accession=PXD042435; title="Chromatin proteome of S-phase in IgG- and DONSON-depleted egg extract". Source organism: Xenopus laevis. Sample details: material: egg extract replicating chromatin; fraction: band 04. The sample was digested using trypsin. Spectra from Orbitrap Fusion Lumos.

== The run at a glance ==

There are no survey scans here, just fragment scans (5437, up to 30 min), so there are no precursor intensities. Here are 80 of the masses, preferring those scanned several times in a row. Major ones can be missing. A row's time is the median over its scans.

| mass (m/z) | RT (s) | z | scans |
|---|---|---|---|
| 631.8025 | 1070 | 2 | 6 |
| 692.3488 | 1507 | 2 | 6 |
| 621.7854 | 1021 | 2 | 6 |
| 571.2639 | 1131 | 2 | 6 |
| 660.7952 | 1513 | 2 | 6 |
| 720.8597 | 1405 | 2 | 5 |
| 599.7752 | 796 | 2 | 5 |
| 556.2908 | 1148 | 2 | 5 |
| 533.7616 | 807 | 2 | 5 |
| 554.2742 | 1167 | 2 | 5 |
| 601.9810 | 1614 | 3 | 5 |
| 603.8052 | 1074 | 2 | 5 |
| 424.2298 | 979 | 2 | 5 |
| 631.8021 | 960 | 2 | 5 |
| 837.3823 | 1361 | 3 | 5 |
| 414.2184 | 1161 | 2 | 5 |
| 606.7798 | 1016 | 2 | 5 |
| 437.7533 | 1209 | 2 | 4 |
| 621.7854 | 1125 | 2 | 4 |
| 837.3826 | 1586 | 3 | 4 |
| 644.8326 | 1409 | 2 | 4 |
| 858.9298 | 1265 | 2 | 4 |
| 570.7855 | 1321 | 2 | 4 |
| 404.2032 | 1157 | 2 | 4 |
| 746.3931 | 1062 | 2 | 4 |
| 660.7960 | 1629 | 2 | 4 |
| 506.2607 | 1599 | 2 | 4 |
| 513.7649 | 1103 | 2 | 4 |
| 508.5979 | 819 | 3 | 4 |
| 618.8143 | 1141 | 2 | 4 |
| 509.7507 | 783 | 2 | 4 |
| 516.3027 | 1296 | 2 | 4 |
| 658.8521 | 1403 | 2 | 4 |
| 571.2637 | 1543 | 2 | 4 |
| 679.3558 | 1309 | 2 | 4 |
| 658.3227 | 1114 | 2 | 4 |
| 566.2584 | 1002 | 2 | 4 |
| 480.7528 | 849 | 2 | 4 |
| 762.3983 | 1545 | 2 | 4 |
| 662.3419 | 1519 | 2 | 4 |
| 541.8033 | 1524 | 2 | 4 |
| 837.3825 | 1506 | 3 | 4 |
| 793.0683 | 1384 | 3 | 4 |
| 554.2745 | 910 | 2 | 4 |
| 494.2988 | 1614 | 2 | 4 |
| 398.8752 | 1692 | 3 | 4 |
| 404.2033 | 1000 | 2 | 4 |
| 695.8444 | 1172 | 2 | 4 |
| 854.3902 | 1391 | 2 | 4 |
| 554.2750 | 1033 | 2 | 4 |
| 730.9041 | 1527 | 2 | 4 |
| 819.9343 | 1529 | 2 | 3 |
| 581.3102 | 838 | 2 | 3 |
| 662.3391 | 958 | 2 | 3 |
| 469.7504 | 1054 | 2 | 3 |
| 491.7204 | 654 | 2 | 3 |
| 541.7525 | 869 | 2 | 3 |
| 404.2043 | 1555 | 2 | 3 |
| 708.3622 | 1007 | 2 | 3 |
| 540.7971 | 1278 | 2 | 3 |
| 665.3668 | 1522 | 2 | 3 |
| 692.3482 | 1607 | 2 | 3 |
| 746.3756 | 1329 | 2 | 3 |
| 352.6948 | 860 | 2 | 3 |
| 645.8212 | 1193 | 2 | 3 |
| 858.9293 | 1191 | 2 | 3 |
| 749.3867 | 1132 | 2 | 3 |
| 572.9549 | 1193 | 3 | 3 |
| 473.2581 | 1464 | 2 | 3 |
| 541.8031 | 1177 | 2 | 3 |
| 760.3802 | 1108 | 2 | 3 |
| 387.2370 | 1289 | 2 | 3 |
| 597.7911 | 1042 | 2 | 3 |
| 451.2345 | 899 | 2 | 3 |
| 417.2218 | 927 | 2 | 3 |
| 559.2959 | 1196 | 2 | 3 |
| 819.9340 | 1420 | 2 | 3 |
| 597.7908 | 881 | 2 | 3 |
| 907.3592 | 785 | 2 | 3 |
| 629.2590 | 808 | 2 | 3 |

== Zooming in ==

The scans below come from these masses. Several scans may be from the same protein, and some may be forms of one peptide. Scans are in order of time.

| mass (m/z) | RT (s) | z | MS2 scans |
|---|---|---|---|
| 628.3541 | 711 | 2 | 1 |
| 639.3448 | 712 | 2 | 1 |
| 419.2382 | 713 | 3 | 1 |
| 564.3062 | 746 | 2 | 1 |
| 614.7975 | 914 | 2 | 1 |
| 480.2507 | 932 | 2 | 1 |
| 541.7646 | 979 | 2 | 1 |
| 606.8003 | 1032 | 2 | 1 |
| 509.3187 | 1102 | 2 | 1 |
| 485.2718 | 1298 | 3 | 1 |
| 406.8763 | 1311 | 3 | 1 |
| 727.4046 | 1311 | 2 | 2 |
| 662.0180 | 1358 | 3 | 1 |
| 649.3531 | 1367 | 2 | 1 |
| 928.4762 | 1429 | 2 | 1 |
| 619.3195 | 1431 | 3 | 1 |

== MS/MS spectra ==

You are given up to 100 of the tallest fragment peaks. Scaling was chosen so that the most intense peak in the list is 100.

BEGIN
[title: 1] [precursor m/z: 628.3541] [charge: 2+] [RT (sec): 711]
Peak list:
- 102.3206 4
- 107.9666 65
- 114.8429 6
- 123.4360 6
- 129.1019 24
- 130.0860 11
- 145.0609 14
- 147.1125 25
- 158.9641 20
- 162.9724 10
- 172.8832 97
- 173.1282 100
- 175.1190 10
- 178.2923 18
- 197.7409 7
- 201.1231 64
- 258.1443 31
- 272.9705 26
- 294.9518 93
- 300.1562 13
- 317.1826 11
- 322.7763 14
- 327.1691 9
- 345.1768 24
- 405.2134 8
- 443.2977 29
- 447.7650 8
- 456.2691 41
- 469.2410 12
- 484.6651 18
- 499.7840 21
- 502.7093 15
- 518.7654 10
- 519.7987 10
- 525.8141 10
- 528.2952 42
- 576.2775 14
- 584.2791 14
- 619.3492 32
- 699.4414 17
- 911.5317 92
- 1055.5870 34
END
Candidate: SLGSPDQKPAKK [0.99]
Protein: Tyrosine-protein kinase BAZ1B (baz1b, A8DZJ1)
Peak labels: 129.1019 -> y1-H2O, 130.0860 -> y1-NH3, 145.0609 -> internal GS, 147.1125 -> y1, 173.1282 -> a2, 201.1231 -> b2, 258.1443 -> b3, 317.1826 -> a4, 327.1691 -> b4-H2O, 345.1768 -> b4, 443.2977 -> y4, 456.2691 -> y8(2+), 469.2410 -> internal PDQK, 499.7840 -> y9(2+), 528.2952 -> y10(2+), 619.3492 -> p-H2O(2+), 911.5317 -> y8, 1055.5870 -> y10

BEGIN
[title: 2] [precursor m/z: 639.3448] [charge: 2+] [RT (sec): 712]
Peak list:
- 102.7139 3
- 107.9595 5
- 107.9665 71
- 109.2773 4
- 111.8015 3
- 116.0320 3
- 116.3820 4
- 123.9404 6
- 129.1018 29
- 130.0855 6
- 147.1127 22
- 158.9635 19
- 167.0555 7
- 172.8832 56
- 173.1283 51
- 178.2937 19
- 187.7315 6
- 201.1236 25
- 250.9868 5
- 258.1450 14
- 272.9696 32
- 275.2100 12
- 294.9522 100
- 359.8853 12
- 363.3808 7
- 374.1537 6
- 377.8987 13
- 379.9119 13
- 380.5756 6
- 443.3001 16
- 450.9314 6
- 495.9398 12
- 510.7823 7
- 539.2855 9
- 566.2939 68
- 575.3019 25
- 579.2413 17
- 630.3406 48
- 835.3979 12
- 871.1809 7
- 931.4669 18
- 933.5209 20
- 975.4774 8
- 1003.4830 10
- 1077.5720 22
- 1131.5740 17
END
Compared with scan 1, this peptide measures about 21.98 Da heavier. The peaks in common include scan 1's b2, b3, y1 and y4. Shifted by that mass, divided by the ion's charge: that scan's y8 to 933.5209, y9(2+) to 510.7823, y10 to 1077.5720, y10(2+) to 539.2855.
Candidate: SLGSPDQKPAKK with a sodium ion in place of a proton (+21.982 Da); the site is not settled [0.90]
Protein: Tyrosine-protein kinase BAZ1B (baz1b, A8DZJ1)
Peak labels: 129.1018 -> y1-H2O, 130.0855 -> y1-NH3, 147.1127 -> y1, 173.1283 -> a2, 201.1236 -> b2, 258.1450 -> b3, 275.2100 -> y2, 443.3001 -> y4, 510.7823 -> y9(2+), 539.2855 -> y10(2+), 566.2939 -> b11(2+), 579.2413 -> b6, 630.3406 -> p-H2O(2+), 835.3979 -> b8, 933.5209 -> y8, 1003.4830 -> b10, 1077.5720 -> y10, 1131.5740 -> b11

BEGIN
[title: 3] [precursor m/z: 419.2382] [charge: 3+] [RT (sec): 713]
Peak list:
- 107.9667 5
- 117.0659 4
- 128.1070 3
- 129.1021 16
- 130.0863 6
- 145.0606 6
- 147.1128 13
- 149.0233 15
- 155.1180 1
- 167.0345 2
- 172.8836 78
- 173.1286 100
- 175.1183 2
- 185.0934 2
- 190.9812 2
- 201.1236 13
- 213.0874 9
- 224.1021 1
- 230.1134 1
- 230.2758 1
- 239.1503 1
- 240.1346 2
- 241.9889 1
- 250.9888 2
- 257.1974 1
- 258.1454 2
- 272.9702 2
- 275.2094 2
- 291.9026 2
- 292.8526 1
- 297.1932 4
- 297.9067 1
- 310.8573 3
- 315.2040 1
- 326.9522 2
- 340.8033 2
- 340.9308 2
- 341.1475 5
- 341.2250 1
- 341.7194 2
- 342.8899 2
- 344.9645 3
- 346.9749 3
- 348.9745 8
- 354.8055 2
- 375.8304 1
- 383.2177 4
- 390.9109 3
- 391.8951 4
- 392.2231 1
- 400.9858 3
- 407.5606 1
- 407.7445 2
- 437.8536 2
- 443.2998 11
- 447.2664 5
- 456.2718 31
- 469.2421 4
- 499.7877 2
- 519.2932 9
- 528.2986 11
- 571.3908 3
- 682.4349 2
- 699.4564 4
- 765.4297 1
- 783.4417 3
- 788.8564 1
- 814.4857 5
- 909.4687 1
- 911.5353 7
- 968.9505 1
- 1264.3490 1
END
The same neutral mass as scan 1, at another charge and at about the same time. Shared peaks include scan 1's b2, b3, y1, y4, y8, y8(2+), y9(2+) and y10(2+).
Candidate: SLGSPDQKPAKK [0.99]
Protein: Tyrosine-protein kinase BAZ1B (baz1b, A8DZJ1)
Peak labels: 117.0659 -> internal GS-CO, 129.1021 -> y1-H2O, 130.0863 -> y1-NH3, 145.0606 -> internal GS, 147.1128 -> y1, 173.1286 -> a2, 185.0934 -> internal SP, 201.1236 -> b2, 213.0874 -> internal PD, 240.1346 -> b3-H2O, 257.1974 -> y2-H2O, 258.1454 -> b3, 275.2094 -> y2, 297.1932 -> internal KPA, 341.1475 -> internal PDQ, 341.7194 -> y6-NH3(2+), 407.7445 -> y7(2+), 443.2998 -> y4, 447.2664 -> y8-H2O(2+), 456.2718 -> y8(2+), 469.2421 -> internal PDQK, 499.7877 -> y9(2+), 519.2932 -> y10-H2O(2+), 528.2986 -> y10(2+), 571.3908 -> y5, 682.4349 -> y6-NH3, 699.4564 -> y6, 814.4857 -> y7, 911.5353 -> y8

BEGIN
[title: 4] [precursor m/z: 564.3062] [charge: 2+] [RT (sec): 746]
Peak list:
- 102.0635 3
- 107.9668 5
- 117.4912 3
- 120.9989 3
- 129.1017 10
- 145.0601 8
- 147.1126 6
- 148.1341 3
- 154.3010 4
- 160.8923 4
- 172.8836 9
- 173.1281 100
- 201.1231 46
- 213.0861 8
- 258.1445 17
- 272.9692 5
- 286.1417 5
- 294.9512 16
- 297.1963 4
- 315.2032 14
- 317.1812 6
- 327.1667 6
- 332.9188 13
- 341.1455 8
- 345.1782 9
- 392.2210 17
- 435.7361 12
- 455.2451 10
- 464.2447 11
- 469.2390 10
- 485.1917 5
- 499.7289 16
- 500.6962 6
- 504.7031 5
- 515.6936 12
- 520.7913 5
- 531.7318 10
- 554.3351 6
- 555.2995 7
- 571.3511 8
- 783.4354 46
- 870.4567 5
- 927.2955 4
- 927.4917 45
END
Relative to scan 3, the neutral mass is about 128.09 Da lighter. Shared peaks include scan 3's b2, b3 and y1. Moved by the same mass, divided by the ion's charge: that scan's y4 to 315.2032 (y3 here), y6 to 571.3511 (y5 here), y8 to 783.4354 (y7 here), y8(2+) to 392.2210 (y7(2+) here), y9(2+) to 435.7361 (y8(2+) here).
Candidate: SLGSPDQKPAK [0.99]
Protein: Tyrosine-protein kinase BAZ1B (baz1b, A8DZJ1)
Peak labels: 129.1017 -> y1-H2O, 145.0601 -> internal GS, 147.1126 -> y1, 173.1281 -> a2, 201.1231 -> b2, 213.0861 -> internal PD, 258.1445 -> b3, 315.2032 -> y3, 317.1812 -> a4, 327.1667 -> b4-H2O, 341.1455 -> internal PDQ, 345.1782 -> b4, 392.2210 -> y7(2+), 435.7361 -> y8(2+), 455.2451 -> y9-H2O(2+), 464.2447 -> y9(2+), 469.2390 -> internal PDQK, 520.7913 -> y10(2+), 554.3351 -> y5-NH3, 555.2995 -> p-H2O(2+), 571.3511 -> y5, 783.4354 -> y7, 870.4567 -> y8, 927.4917 -> y9

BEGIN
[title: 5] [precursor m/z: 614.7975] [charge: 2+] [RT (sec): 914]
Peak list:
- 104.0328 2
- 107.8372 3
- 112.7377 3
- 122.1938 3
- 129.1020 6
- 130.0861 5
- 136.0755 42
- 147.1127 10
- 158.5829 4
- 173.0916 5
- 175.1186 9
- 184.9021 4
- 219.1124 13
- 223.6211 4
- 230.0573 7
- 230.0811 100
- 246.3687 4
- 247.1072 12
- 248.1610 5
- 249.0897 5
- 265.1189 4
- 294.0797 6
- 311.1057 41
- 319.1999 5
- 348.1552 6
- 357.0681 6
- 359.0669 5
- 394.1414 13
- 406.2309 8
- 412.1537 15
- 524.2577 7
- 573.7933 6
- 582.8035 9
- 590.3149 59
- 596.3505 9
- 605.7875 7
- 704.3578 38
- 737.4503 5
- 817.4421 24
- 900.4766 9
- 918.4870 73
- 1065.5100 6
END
Candidate: YM[+15.9949]TLNPSSATK [0.99]
Protein: Tyrosine-protein kinase BAZ1B (baz1b, A8DZJ1)
Peak labels: 129.1020 -> y1-H2O, 130.0861 -> y1-NH3, 136.0755 -> Y immonium, 147.1127 -> y1, 173.0916 -> internal AT, 247.1072 -> b2-CH4SO, 248.1610 -> y2, 249.0897 -> internal M[+15.9949]T, 311.1057 -> b2, 319.1999 -> y3, 348.1552 -> b3-CH4SO, 394.1414 -> b3-H2O, 406.2309 -> y4, 412.1537 -> b3, 524.2577 -> y10-H2O(2+), 590.3149 -> y6, 605.7875 -> p-H2O(2+), 704.3578 -> y7, 817.4421 -> y8, 900.4766 -> y9-H2O, 918.4870 -> y9

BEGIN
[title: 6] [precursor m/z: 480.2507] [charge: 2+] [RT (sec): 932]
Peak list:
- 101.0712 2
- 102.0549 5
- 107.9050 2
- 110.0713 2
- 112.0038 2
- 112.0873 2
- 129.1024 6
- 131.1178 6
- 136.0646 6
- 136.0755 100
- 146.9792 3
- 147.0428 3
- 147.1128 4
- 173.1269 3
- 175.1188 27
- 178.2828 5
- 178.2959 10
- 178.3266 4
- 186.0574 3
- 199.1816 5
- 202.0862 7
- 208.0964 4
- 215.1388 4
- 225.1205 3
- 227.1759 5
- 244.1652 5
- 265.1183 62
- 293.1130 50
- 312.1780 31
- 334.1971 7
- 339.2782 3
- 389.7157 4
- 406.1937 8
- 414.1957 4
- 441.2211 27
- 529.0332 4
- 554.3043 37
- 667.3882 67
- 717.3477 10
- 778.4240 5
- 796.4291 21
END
Candidate: YELLEHR [0.99]
Protein: Tyrosine-protein kinase BAZ1B (baz1b, A8DZJ1)
Peak labels: 102.0549 -> E immonium, 110.0713 -> H immonium, 112.0873 -> R-NH3 immonium, 136.0755 -> Y immonium, 175.1188 -> y1, 199.1816 -> internal LL-CO, 227.1759 -> internal LL, 265.1183 -> a2, 293.1130 -> b2, 312.1780 -> y2, 334.1971 -> y5(2+), 389.7157 -> y6-H2O(2+), 406.1937 -> b3, 441.2211 -> y3, 554.3043 -> y4, 667.3882 -> y5, 778.4240 -> y6-H2O, 796.4291 -> y6

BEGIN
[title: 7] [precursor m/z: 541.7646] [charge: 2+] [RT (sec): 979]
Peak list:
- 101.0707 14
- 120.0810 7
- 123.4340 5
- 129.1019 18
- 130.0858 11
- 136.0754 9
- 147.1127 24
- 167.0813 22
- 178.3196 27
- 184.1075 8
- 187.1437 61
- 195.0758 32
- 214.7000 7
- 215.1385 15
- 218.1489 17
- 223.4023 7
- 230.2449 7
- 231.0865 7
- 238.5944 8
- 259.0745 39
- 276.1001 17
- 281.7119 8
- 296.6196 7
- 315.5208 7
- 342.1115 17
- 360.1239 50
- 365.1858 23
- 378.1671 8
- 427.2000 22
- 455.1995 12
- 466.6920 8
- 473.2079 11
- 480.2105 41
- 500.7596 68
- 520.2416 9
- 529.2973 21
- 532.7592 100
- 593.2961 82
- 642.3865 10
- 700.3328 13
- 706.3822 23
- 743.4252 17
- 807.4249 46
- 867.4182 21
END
Candidate: QM[+15.9949]TLLDM[+15.9949]AK [0.99]
Protein: Tyrosine-protein kinase BAZ1B (baz1b, A8DZJ1)
Peak labels: 101.0707 -> a1, 129.1019 -> y1-H2O, 130.0858 -> y1-NH3, 147.1127 -> y1, 187.1437 -> internal TL-CO, 215.1385 -> internal TL, 218.1489 -> y2, 259.0745 -> b2-NH3, 276.1001 -> b2, 360.1239 -> b3-NH3, 365.1858 -> y3, 473.2079 -> b4-NH3, 480.2105 -> y4, 529.2973 -> y5-CH4SO, 532.7592 -> p-H2O(2+), 593.2961 -> y5, 700.3328 -> b6-H2O, 706.3822 -> y6, 743.4252 -> y7-CH4SO, 807.4249 -> y7

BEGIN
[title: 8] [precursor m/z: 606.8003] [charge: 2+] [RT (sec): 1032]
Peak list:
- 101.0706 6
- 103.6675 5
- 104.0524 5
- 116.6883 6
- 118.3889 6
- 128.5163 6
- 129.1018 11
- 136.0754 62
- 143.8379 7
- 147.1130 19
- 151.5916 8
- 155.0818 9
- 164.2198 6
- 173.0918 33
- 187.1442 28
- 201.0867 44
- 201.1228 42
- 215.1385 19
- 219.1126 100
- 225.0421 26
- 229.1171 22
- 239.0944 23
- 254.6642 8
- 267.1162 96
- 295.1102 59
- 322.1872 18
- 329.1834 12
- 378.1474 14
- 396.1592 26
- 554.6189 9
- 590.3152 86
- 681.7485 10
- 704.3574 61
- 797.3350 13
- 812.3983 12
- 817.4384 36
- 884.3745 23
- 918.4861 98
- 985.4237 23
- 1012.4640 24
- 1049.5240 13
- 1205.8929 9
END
Against scan 5, the neutral mass is about 15.99 Da lighter. Shared peaks include that scan's y1, y6, y7, y8 and y9. Shifted by that mass: scan 5's b2 to 295.1102, b3 to 396.1592.
Candidate: YMTLNPSSATK [0.99]
Protein: Tyrosine-protein kinase BAZ1B (baz1b, A8DZJ1)
Peak labels: 104.0524 -> M immonium, 129.1018 -> y1-H2O, 136.0754 -> Y immonium, 147.1130 -> y1, 155.0818 -> internal AT-H2O, 173.0918 -> internal AT, 187.1442 -> internal TL-CO, 215.1385 -> internal TL, 267.1162 -> a2, 295.1102 -> b2, 329.1834 -> internal TLN, 378.1474 -> b3-H2O, 396.1592 -> b3, 590.3152 -> y6, 704.3574 -> y7, 817.4384 -> y8, 918.4861 -> y9, 1049.5240 -> y10

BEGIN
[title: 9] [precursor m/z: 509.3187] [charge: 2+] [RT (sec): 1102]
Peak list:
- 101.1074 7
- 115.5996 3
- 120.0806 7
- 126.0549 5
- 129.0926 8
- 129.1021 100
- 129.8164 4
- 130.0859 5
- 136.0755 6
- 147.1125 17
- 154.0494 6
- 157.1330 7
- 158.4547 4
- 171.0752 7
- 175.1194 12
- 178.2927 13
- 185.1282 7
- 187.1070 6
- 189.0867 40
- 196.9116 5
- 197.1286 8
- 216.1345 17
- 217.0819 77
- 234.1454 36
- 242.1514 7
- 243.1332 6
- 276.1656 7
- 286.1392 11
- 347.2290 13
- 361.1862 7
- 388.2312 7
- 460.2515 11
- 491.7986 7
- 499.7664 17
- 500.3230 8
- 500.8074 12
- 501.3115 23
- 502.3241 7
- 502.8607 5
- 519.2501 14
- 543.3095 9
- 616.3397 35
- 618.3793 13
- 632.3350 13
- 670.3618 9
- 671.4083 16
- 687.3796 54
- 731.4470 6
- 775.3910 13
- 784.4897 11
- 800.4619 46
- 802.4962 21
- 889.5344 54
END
Candidate: KSALSALISK [0.99]
Protein: Tyrosine-protein kinase BAZ1B (baz1b, A8DZJ1)
Peak labels: 101.1074 -> a1, 129.1021 -> y1-H2O, 130.0859 -> y1-NH3, 147.1125 -> y1, 216.1345 -> b2, 234.1454 -> y2, 347.2290 -> y3, 500.8074 -> p-NH3(2+), 618.3793 -> y6, 671.4083 -> b7, 784.4897 -> b8, 802.4962 -> y8, 889.5344 -> y9

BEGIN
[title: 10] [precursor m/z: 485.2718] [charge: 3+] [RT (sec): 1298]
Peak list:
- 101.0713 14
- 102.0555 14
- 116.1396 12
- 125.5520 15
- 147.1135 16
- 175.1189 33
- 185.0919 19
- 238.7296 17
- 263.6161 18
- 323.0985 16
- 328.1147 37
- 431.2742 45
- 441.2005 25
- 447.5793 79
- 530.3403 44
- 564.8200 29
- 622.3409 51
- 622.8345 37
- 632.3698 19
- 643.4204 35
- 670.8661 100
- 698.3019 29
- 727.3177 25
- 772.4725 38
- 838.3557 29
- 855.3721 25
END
Candidate: LPDDLQELVQKR [0.99]
Protein: Tyrosine-protein kinase BAZ1B (baz1b, A8DZJ1)
Peak labels: 101.0713 -> Q immonium, 102.0555 -> E immonium, 175.1189 -> y1, 328.1147 -> internal PDD, 431.2742 -> y3, 441.2005 -> b4, 447.5793 -> y11(3+), 530.3403 -> y4, 564.8200 -> y9(2+), 622.3409 -> y10(2+), 643.4204 -> y5, 670.8661 -> y11(2+), 698.3019 -> internal PDDLQE, 772.4725 -> y6

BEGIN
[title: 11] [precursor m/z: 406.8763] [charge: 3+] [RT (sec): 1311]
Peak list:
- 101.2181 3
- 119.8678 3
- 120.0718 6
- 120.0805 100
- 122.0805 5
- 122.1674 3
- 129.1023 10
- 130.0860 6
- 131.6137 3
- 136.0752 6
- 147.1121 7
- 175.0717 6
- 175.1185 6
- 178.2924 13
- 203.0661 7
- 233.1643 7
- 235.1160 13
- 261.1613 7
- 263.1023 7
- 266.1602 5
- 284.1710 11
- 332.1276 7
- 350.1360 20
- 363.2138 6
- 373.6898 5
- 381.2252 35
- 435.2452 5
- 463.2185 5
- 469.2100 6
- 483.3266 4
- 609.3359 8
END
Candidate: FSDFLLDPHK [0.85]; something unlisted [0.15]
Protein: Tyrosine-protein kinase BAZ1B (baz1b, A8DZJ1)
Peak labels: 120.0805 -> F immonium, 129.1023 -> y1-H2O, 130.0860 -> y1-NH3, 147.1121 -> y1, 175.0717 -> internal SD-CO, 203.0661 -> internal SD, 233.1643 -> internal FL-CO, 261.1613 -> internal FL, 263.1023 -> internal DF, 266.1602 -> y2-H2O, 284.1710 -> y2, 332.1276 -> b3-H2O, 350.1360 -> b3, 363.2138 -> y3-H2O, 381.2252 -> y3, 435.2452 -> y7(2+), 463.2185 -> internal SDFL, 609.3359 -> y5

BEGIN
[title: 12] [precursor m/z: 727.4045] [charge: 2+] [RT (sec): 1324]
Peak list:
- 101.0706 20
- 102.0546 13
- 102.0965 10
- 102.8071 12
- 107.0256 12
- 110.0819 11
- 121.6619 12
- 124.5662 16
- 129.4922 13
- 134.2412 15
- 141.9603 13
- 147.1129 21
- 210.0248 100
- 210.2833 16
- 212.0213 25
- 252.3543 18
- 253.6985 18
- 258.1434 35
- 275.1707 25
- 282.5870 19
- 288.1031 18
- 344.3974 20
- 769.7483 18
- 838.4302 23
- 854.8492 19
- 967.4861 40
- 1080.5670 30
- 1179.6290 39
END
Candidate: RLPDDLQELVQK [0.90]
Protein: Tyrosine-protein kinase BAZ1B (baz1b, A8DZJ1)
Peak labels: 101.0706 -> Q immonium, 102.0546 -> E immonium, 147.1129 -> y1, 258.1434 -> y2-NH3, 275.1707 -> y2, 838.4302 -> b7, 967.4861 -> b8, 1080.5670 -> b9, 1179.6290 -> b10

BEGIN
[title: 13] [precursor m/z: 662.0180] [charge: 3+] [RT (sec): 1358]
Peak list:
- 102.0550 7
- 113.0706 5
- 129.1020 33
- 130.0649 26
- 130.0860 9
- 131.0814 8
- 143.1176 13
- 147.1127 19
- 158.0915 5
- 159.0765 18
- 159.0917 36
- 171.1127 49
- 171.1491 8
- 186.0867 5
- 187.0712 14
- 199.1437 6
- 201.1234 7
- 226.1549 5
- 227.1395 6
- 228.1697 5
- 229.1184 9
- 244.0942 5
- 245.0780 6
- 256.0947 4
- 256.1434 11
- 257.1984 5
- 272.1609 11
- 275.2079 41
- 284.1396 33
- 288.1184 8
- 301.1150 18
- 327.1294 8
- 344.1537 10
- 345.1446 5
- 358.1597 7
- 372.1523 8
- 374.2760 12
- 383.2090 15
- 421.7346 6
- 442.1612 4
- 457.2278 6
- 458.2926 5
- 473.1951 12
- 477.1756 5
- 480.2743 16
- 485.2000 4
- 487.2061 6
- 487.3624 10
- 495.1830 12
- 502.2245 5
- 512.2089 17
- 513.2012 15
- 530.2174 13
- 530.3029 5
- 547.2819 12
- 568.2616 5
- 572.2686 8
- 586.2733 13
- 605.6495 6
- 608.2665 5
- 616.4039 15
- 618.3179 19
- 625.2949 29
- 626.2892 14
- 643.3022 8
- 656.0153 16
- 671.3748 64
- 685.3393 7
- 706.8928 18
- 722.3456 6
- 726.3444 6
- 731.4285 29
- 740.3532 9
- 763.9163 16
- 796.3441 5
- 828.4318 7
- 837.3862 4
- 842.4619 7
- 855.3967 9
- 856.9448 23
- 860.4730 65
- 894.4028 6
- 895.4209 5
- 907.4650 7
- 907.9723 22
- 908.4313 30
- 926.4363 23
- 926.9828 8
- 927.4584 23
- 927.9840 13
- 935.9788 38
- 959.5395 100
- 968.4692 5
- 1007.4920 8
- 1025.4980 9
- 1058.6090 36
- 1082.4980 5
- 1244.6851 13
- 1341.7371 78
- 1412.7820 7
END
Candidate: IGTGENAPWVVEDELVKK [0.99]
Protein: Tyrosine-protein kinase BAZ1B (baz1b, A8DZJ1)
Peak labels: 102.0550 -> E immonium, 129.1020 -> y1-H2O, 130.0860 -> y1-NH3, 131.0814 -> internal GT-CO, 143.1176 -> a2, 147.1127 -> y1, 158.0915 -> internal NA-CO, 159.0765 -> internal GT, 159.0917 -> W immonium, 171.1127 -> b2, 171.1491 -> internal VV-CO, 186.0867 -> internal NA, 187.0712 -> internal GE, 199.1437 -> internal VV, 201.1234 -> internal VE-CO, 228.1697 -> internal VK, 229.1184 -> internal VE, 244.0942 -> internal EN, 245.0780 -> internal ED, 256.1434 -> internal PW-CO, 257.1984 -> y2-H2O, 272.1609 -> b3, 275.2079 -> y2, 284.1396 -> internal PW, 288.1184 -> internal TGE, 301.1150 -> internal GEN, 358.1597 -> internal DEL, 372.1523 -> internal GENA, 374.2760 -> y3, 383.2090 -> internal PWV, 421.7346 -> y7-H2O(2+), 457.2278 -> internal DELV, 480.2743 -> y8(2+), 487.2061 -> internal EDEL, 487.3624 -> y4, 572.2686 -> b6, 616.4039 -> y5, 625.2949 -> b7-H2O, 643.3022 -> b7, 656.0153 -> p-H2O(3+), 671.3748 -> y11(2+), 706.8928 -> y12(2+), 722.3456 -> b8-H2O, 726.3444 -> internal PWVVED, 731.4285 -> y6, 740.3532 -> b8, 763.9163 -> y13(2+), 828.4318 -> y14(2+), 842.4619 -> y7-H2O, 856.9448 -> y15(2+), 860.4730 -> y7, 907.4650 -> y16(2+), 908.4313 -> b9-H2O, 926.4363 -> b9, 926.9828 -> y17-H2O(2+), 927.4584 -> y17-NH3(2+), 935.9788 -> y17(2+), 959.5395 -> y8, 1007.4920 -> b10-H2O, 1025.4980 -> b10, 1058.6090 -> y9, 1244.6851 -> y10, 1341.7371 -> y11, 1412.7820 -> y12

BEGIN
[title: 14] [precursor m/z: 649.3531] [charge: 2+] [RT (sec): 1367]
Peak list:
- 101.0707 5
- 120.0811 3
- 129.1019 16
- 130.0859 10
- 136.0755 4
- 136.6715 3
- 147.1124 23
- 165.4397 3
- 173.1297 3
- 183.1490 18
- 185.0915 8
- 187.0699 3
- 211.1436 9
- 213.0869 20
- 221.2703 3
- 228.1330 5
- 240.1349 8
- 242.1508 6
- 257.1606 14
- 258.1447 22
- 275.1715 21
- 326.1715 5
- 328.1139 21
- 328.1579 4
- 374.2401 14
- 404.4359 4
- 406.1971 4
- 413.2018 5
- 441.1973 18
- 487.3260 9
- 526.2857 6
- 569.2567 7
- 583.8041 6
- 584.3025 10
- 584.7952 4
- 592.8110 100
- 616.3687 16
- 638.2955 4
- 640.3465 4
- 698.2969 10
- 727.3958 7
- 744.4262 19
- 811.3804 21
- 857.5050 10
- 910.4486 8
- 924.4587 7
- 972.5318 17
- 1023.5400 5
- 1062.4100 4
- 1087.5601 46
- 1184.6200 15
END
Compared with scan 10, the neutral mass is about 156.10 Da lighter. Shared peaks include scan 10's b4. Shifted by that mass, divided by the ion's charge: that scan's y3 to 275.1715 (y2 here), y4 to 374.2401 (y3 here), y5 to 487.3260 (y4 here), y6 to 616.3687 (y5 here), y11(2+) to 592.8110 (y10(2+) here).
Candidate: LPDDLQELVQK [0.99]
Protein: Tyrosine-protein kinase BAZ1B (baz1b, A8DZJ1)
Peak labels: 101.0707 -> Q immonium, 129.1019 -> y1-H2O, 130.0859 -> y1-NH3, 147.1124 -> y1, 183.1490 -> a2, 185.0915 -> internal PD-CO, 211.1436 -> b2, 213.0869 -> internal PD, 228.1330 -> internal VQ, 242.1508 -> internal LQ, 257.1606 -> y2-H2O, 258.1447 -> y2-NH3, 275.1715 -> y2, 326.1715 -> b3, 328.1139 -> internal PDD, 374.2401 -> y3, 413.2018 -> a4, 441.1973 -> b4, 487.3260 -> y4, 569.2567 -> internal PDDLQ, 583.8041 -> y10-H2O(2+), 584.3025 -> y10-NH3(2+), 592.8110 -> y10(2+), 616.3687 -> y5, 640.3465 -> p-H2O(2+), 698.2969 -> internal PDDLQE, 727.3958 -> y6-NH3, 744.4262 -> y6, 811.3804 -> b7, 857.5050 -> y7, 924.4587 -> b8, 972.5318 -> y8, 1023.5400 -> b9, 1087.5601 -> y9, 1184.6200 -> y10

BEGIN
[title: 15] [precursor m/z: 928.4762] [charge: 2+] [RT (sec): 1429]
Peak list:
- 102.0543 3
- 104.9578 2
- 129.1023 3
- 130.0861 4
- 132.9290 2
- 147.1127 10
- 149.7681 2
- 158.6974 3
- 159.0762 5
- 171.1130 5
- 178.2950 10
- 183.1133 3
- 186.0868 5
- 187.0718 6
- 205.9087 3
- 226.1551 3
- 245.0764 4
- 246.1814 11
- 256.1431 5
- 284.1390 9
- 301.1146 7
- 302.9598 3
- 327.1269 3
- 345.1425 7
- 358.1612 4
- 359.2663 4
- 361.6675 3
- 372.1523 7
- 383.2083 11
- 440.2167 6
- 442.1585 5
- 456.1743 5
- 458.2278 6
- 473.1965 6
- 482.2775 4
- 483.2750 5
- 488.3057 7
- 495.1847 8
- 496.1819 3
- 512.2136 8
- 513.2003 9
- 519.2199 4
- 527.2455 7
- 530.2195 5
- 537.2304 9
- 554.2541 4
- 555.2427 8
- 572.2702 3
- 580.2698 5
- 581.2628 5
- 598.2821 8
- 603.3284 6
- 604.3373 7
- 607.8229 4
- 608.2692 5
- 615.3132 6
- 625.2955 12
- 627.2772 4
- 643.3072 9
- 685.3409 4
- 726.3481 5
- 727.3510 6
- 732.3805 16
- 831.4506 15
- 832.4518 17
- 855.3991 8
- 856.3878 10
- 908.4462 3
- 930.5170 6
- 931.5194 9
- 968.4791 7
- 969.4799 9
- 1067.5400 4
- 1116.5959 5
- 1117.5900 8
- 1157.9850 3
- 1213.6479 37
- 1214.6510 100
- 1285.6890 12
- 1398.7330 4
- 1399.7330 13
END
Relative to scan 13, the neutral mass is about 128.09 Da lighter. Shared peaks include scan 13's b2, b6, b7 and y1. Shifted by that mass: that scan's y3 to 246.1814 (y2 here), y4 to 359.2663 (y3 here), y5 to 488.3057 (y4 here), y6 to 603.3284 (y5 here), y7 to 732.3805 (y6 here).
Candidate: IGTGENAPWVVEDELVK [0.99]
Protein: Tyrosine-protein kinase BAZ1B (baz1b, A8DZJ1)
Peak labels: 102.0543 -> E immonium, 129.1023 -> y1-H2O, 130.0861 -> y1-NH3, 147.1127 -> y1, 171.1130 -> b2, 246.1814 -> y2, 301.1146 -> internal GEN, 345.1425 -> internal GTGE, 358.1612 -> internal DEL, 359.2663 -> y3, 372.1523 -> internal GENA, 383.2083 -> internal PWV, 440.2167 -> b5-H2O, 458.2278 -> b5, 482.2775 -> internal PWVV, 488.3057 -> y4, 554.2541 -> b6-H2O, 555.2427 -> b6-NH3, 572.2702 -> b6, 603.3284 -> y5, 615.3132 -> a7, 625.2955 -> b7-H2O, 643.3072 -> b7, 726.3481 -> internal PWVVED, 732.3805 -> y6, 831.4506 -> y7, 930.5170 -> y8, 1116.5959 -> y9, 1213.6479 -> y10, 1398.7330 -> y12

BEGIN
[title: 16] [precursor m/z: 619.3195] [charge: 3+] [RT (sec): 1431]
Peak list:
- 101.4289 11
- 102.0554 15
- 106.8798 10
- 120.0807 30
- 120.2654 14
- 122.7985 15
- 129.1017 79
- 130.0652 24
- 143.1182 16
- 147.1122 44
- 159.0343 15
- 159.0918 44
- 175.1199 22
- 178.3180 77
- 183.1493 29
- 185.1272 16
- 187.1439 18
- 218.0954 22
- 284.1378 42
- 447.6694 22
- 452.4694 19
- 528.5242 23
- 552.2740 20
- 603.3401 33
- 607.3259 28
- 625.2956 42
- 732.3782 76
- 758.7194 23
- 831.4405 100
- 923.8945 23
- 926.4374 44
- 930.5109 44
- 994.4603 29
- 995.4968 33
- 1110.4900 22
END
Same neutral mass as scan 15, in a different charge state and at about the same time. Shared peaks include that scan's y1, y5, y6, y7 and y8.
Candidate: IGTGENAPWVVEDELVK [0.90]
Protein: Tyrosine-protein kinase BAZ1B (baz1b, A8DZJ1)
Peak labels: 102.0554 -> E immonium, 129.1017 -> y1-H2O, 143.1182 -> a2, 147.1122 -> y1, 159.0918 -> W immonium, 284.1378 -> internal PW, 603.3401 -> y5, 607.3259 -> y10(2+), 625.2956 -> b7-H2O, 732.3782 -> y6, 831.4405 -> y7, 926.4374 -> b9, 930.5109 -> y8

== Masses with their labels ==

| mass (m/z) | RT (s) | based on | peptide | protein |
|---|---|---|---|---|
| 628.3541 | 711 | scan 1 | SLGSPDQKPAKK | baz1b |
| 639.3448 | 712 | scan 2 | SLGSPDQKPAKK with a sodium ion in place of a proton (+21.982 Da); the site is not settled | baz1b |
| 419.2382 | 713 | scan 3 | SLGSPDQKPAKK | baz1b |
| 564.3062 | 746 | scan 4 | SLGSPDQKPAK | baz1b |
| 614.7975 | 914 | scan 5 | YM[+15.9949]TLNPSSATK | baz1b |
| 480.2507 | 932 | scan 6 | YELLEHR | baz1b |
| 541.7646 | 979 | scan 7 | QM[+15.9949]TLLDM[+15.9949]AK | baz1b |
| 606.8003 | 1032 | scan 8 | YMTLNPSSATK | baz1b |
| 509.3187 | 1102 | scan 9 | KSALSALISK | baz1b |
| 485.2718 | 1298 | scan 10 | LPDDLQELVQKR | baz1b |
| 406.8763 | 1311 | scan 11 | FSDFLLDPHK | baz1b |
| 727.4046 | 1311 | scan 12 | RLPDDLQELVQK | baz1b |
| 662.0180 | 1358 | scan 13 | IGTGENAPWVVEDELVKK | baz1b |
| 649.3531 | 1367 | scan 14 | LPDDLQELVQK | baz1b |
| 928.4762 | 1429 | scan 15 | IGTGENAPWVVEDELVK | baz1b |
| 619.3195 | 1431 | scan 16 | IGTGENAPWVVEDELVK | baz1b |

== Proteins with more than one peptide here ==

- Scans 1, 2, 3, 4, 5, 6, 7, 8, 9, 10, 11, 12, 13, 14, 15 and 16: 12 peptides of Tyrosine-protein kinase BAZ1B (baz1b, A8DZJ1). These scans cover residues 269-286, 293-313, 316-327, 411-419, 466-475 and 487-506 of its 1441 residues.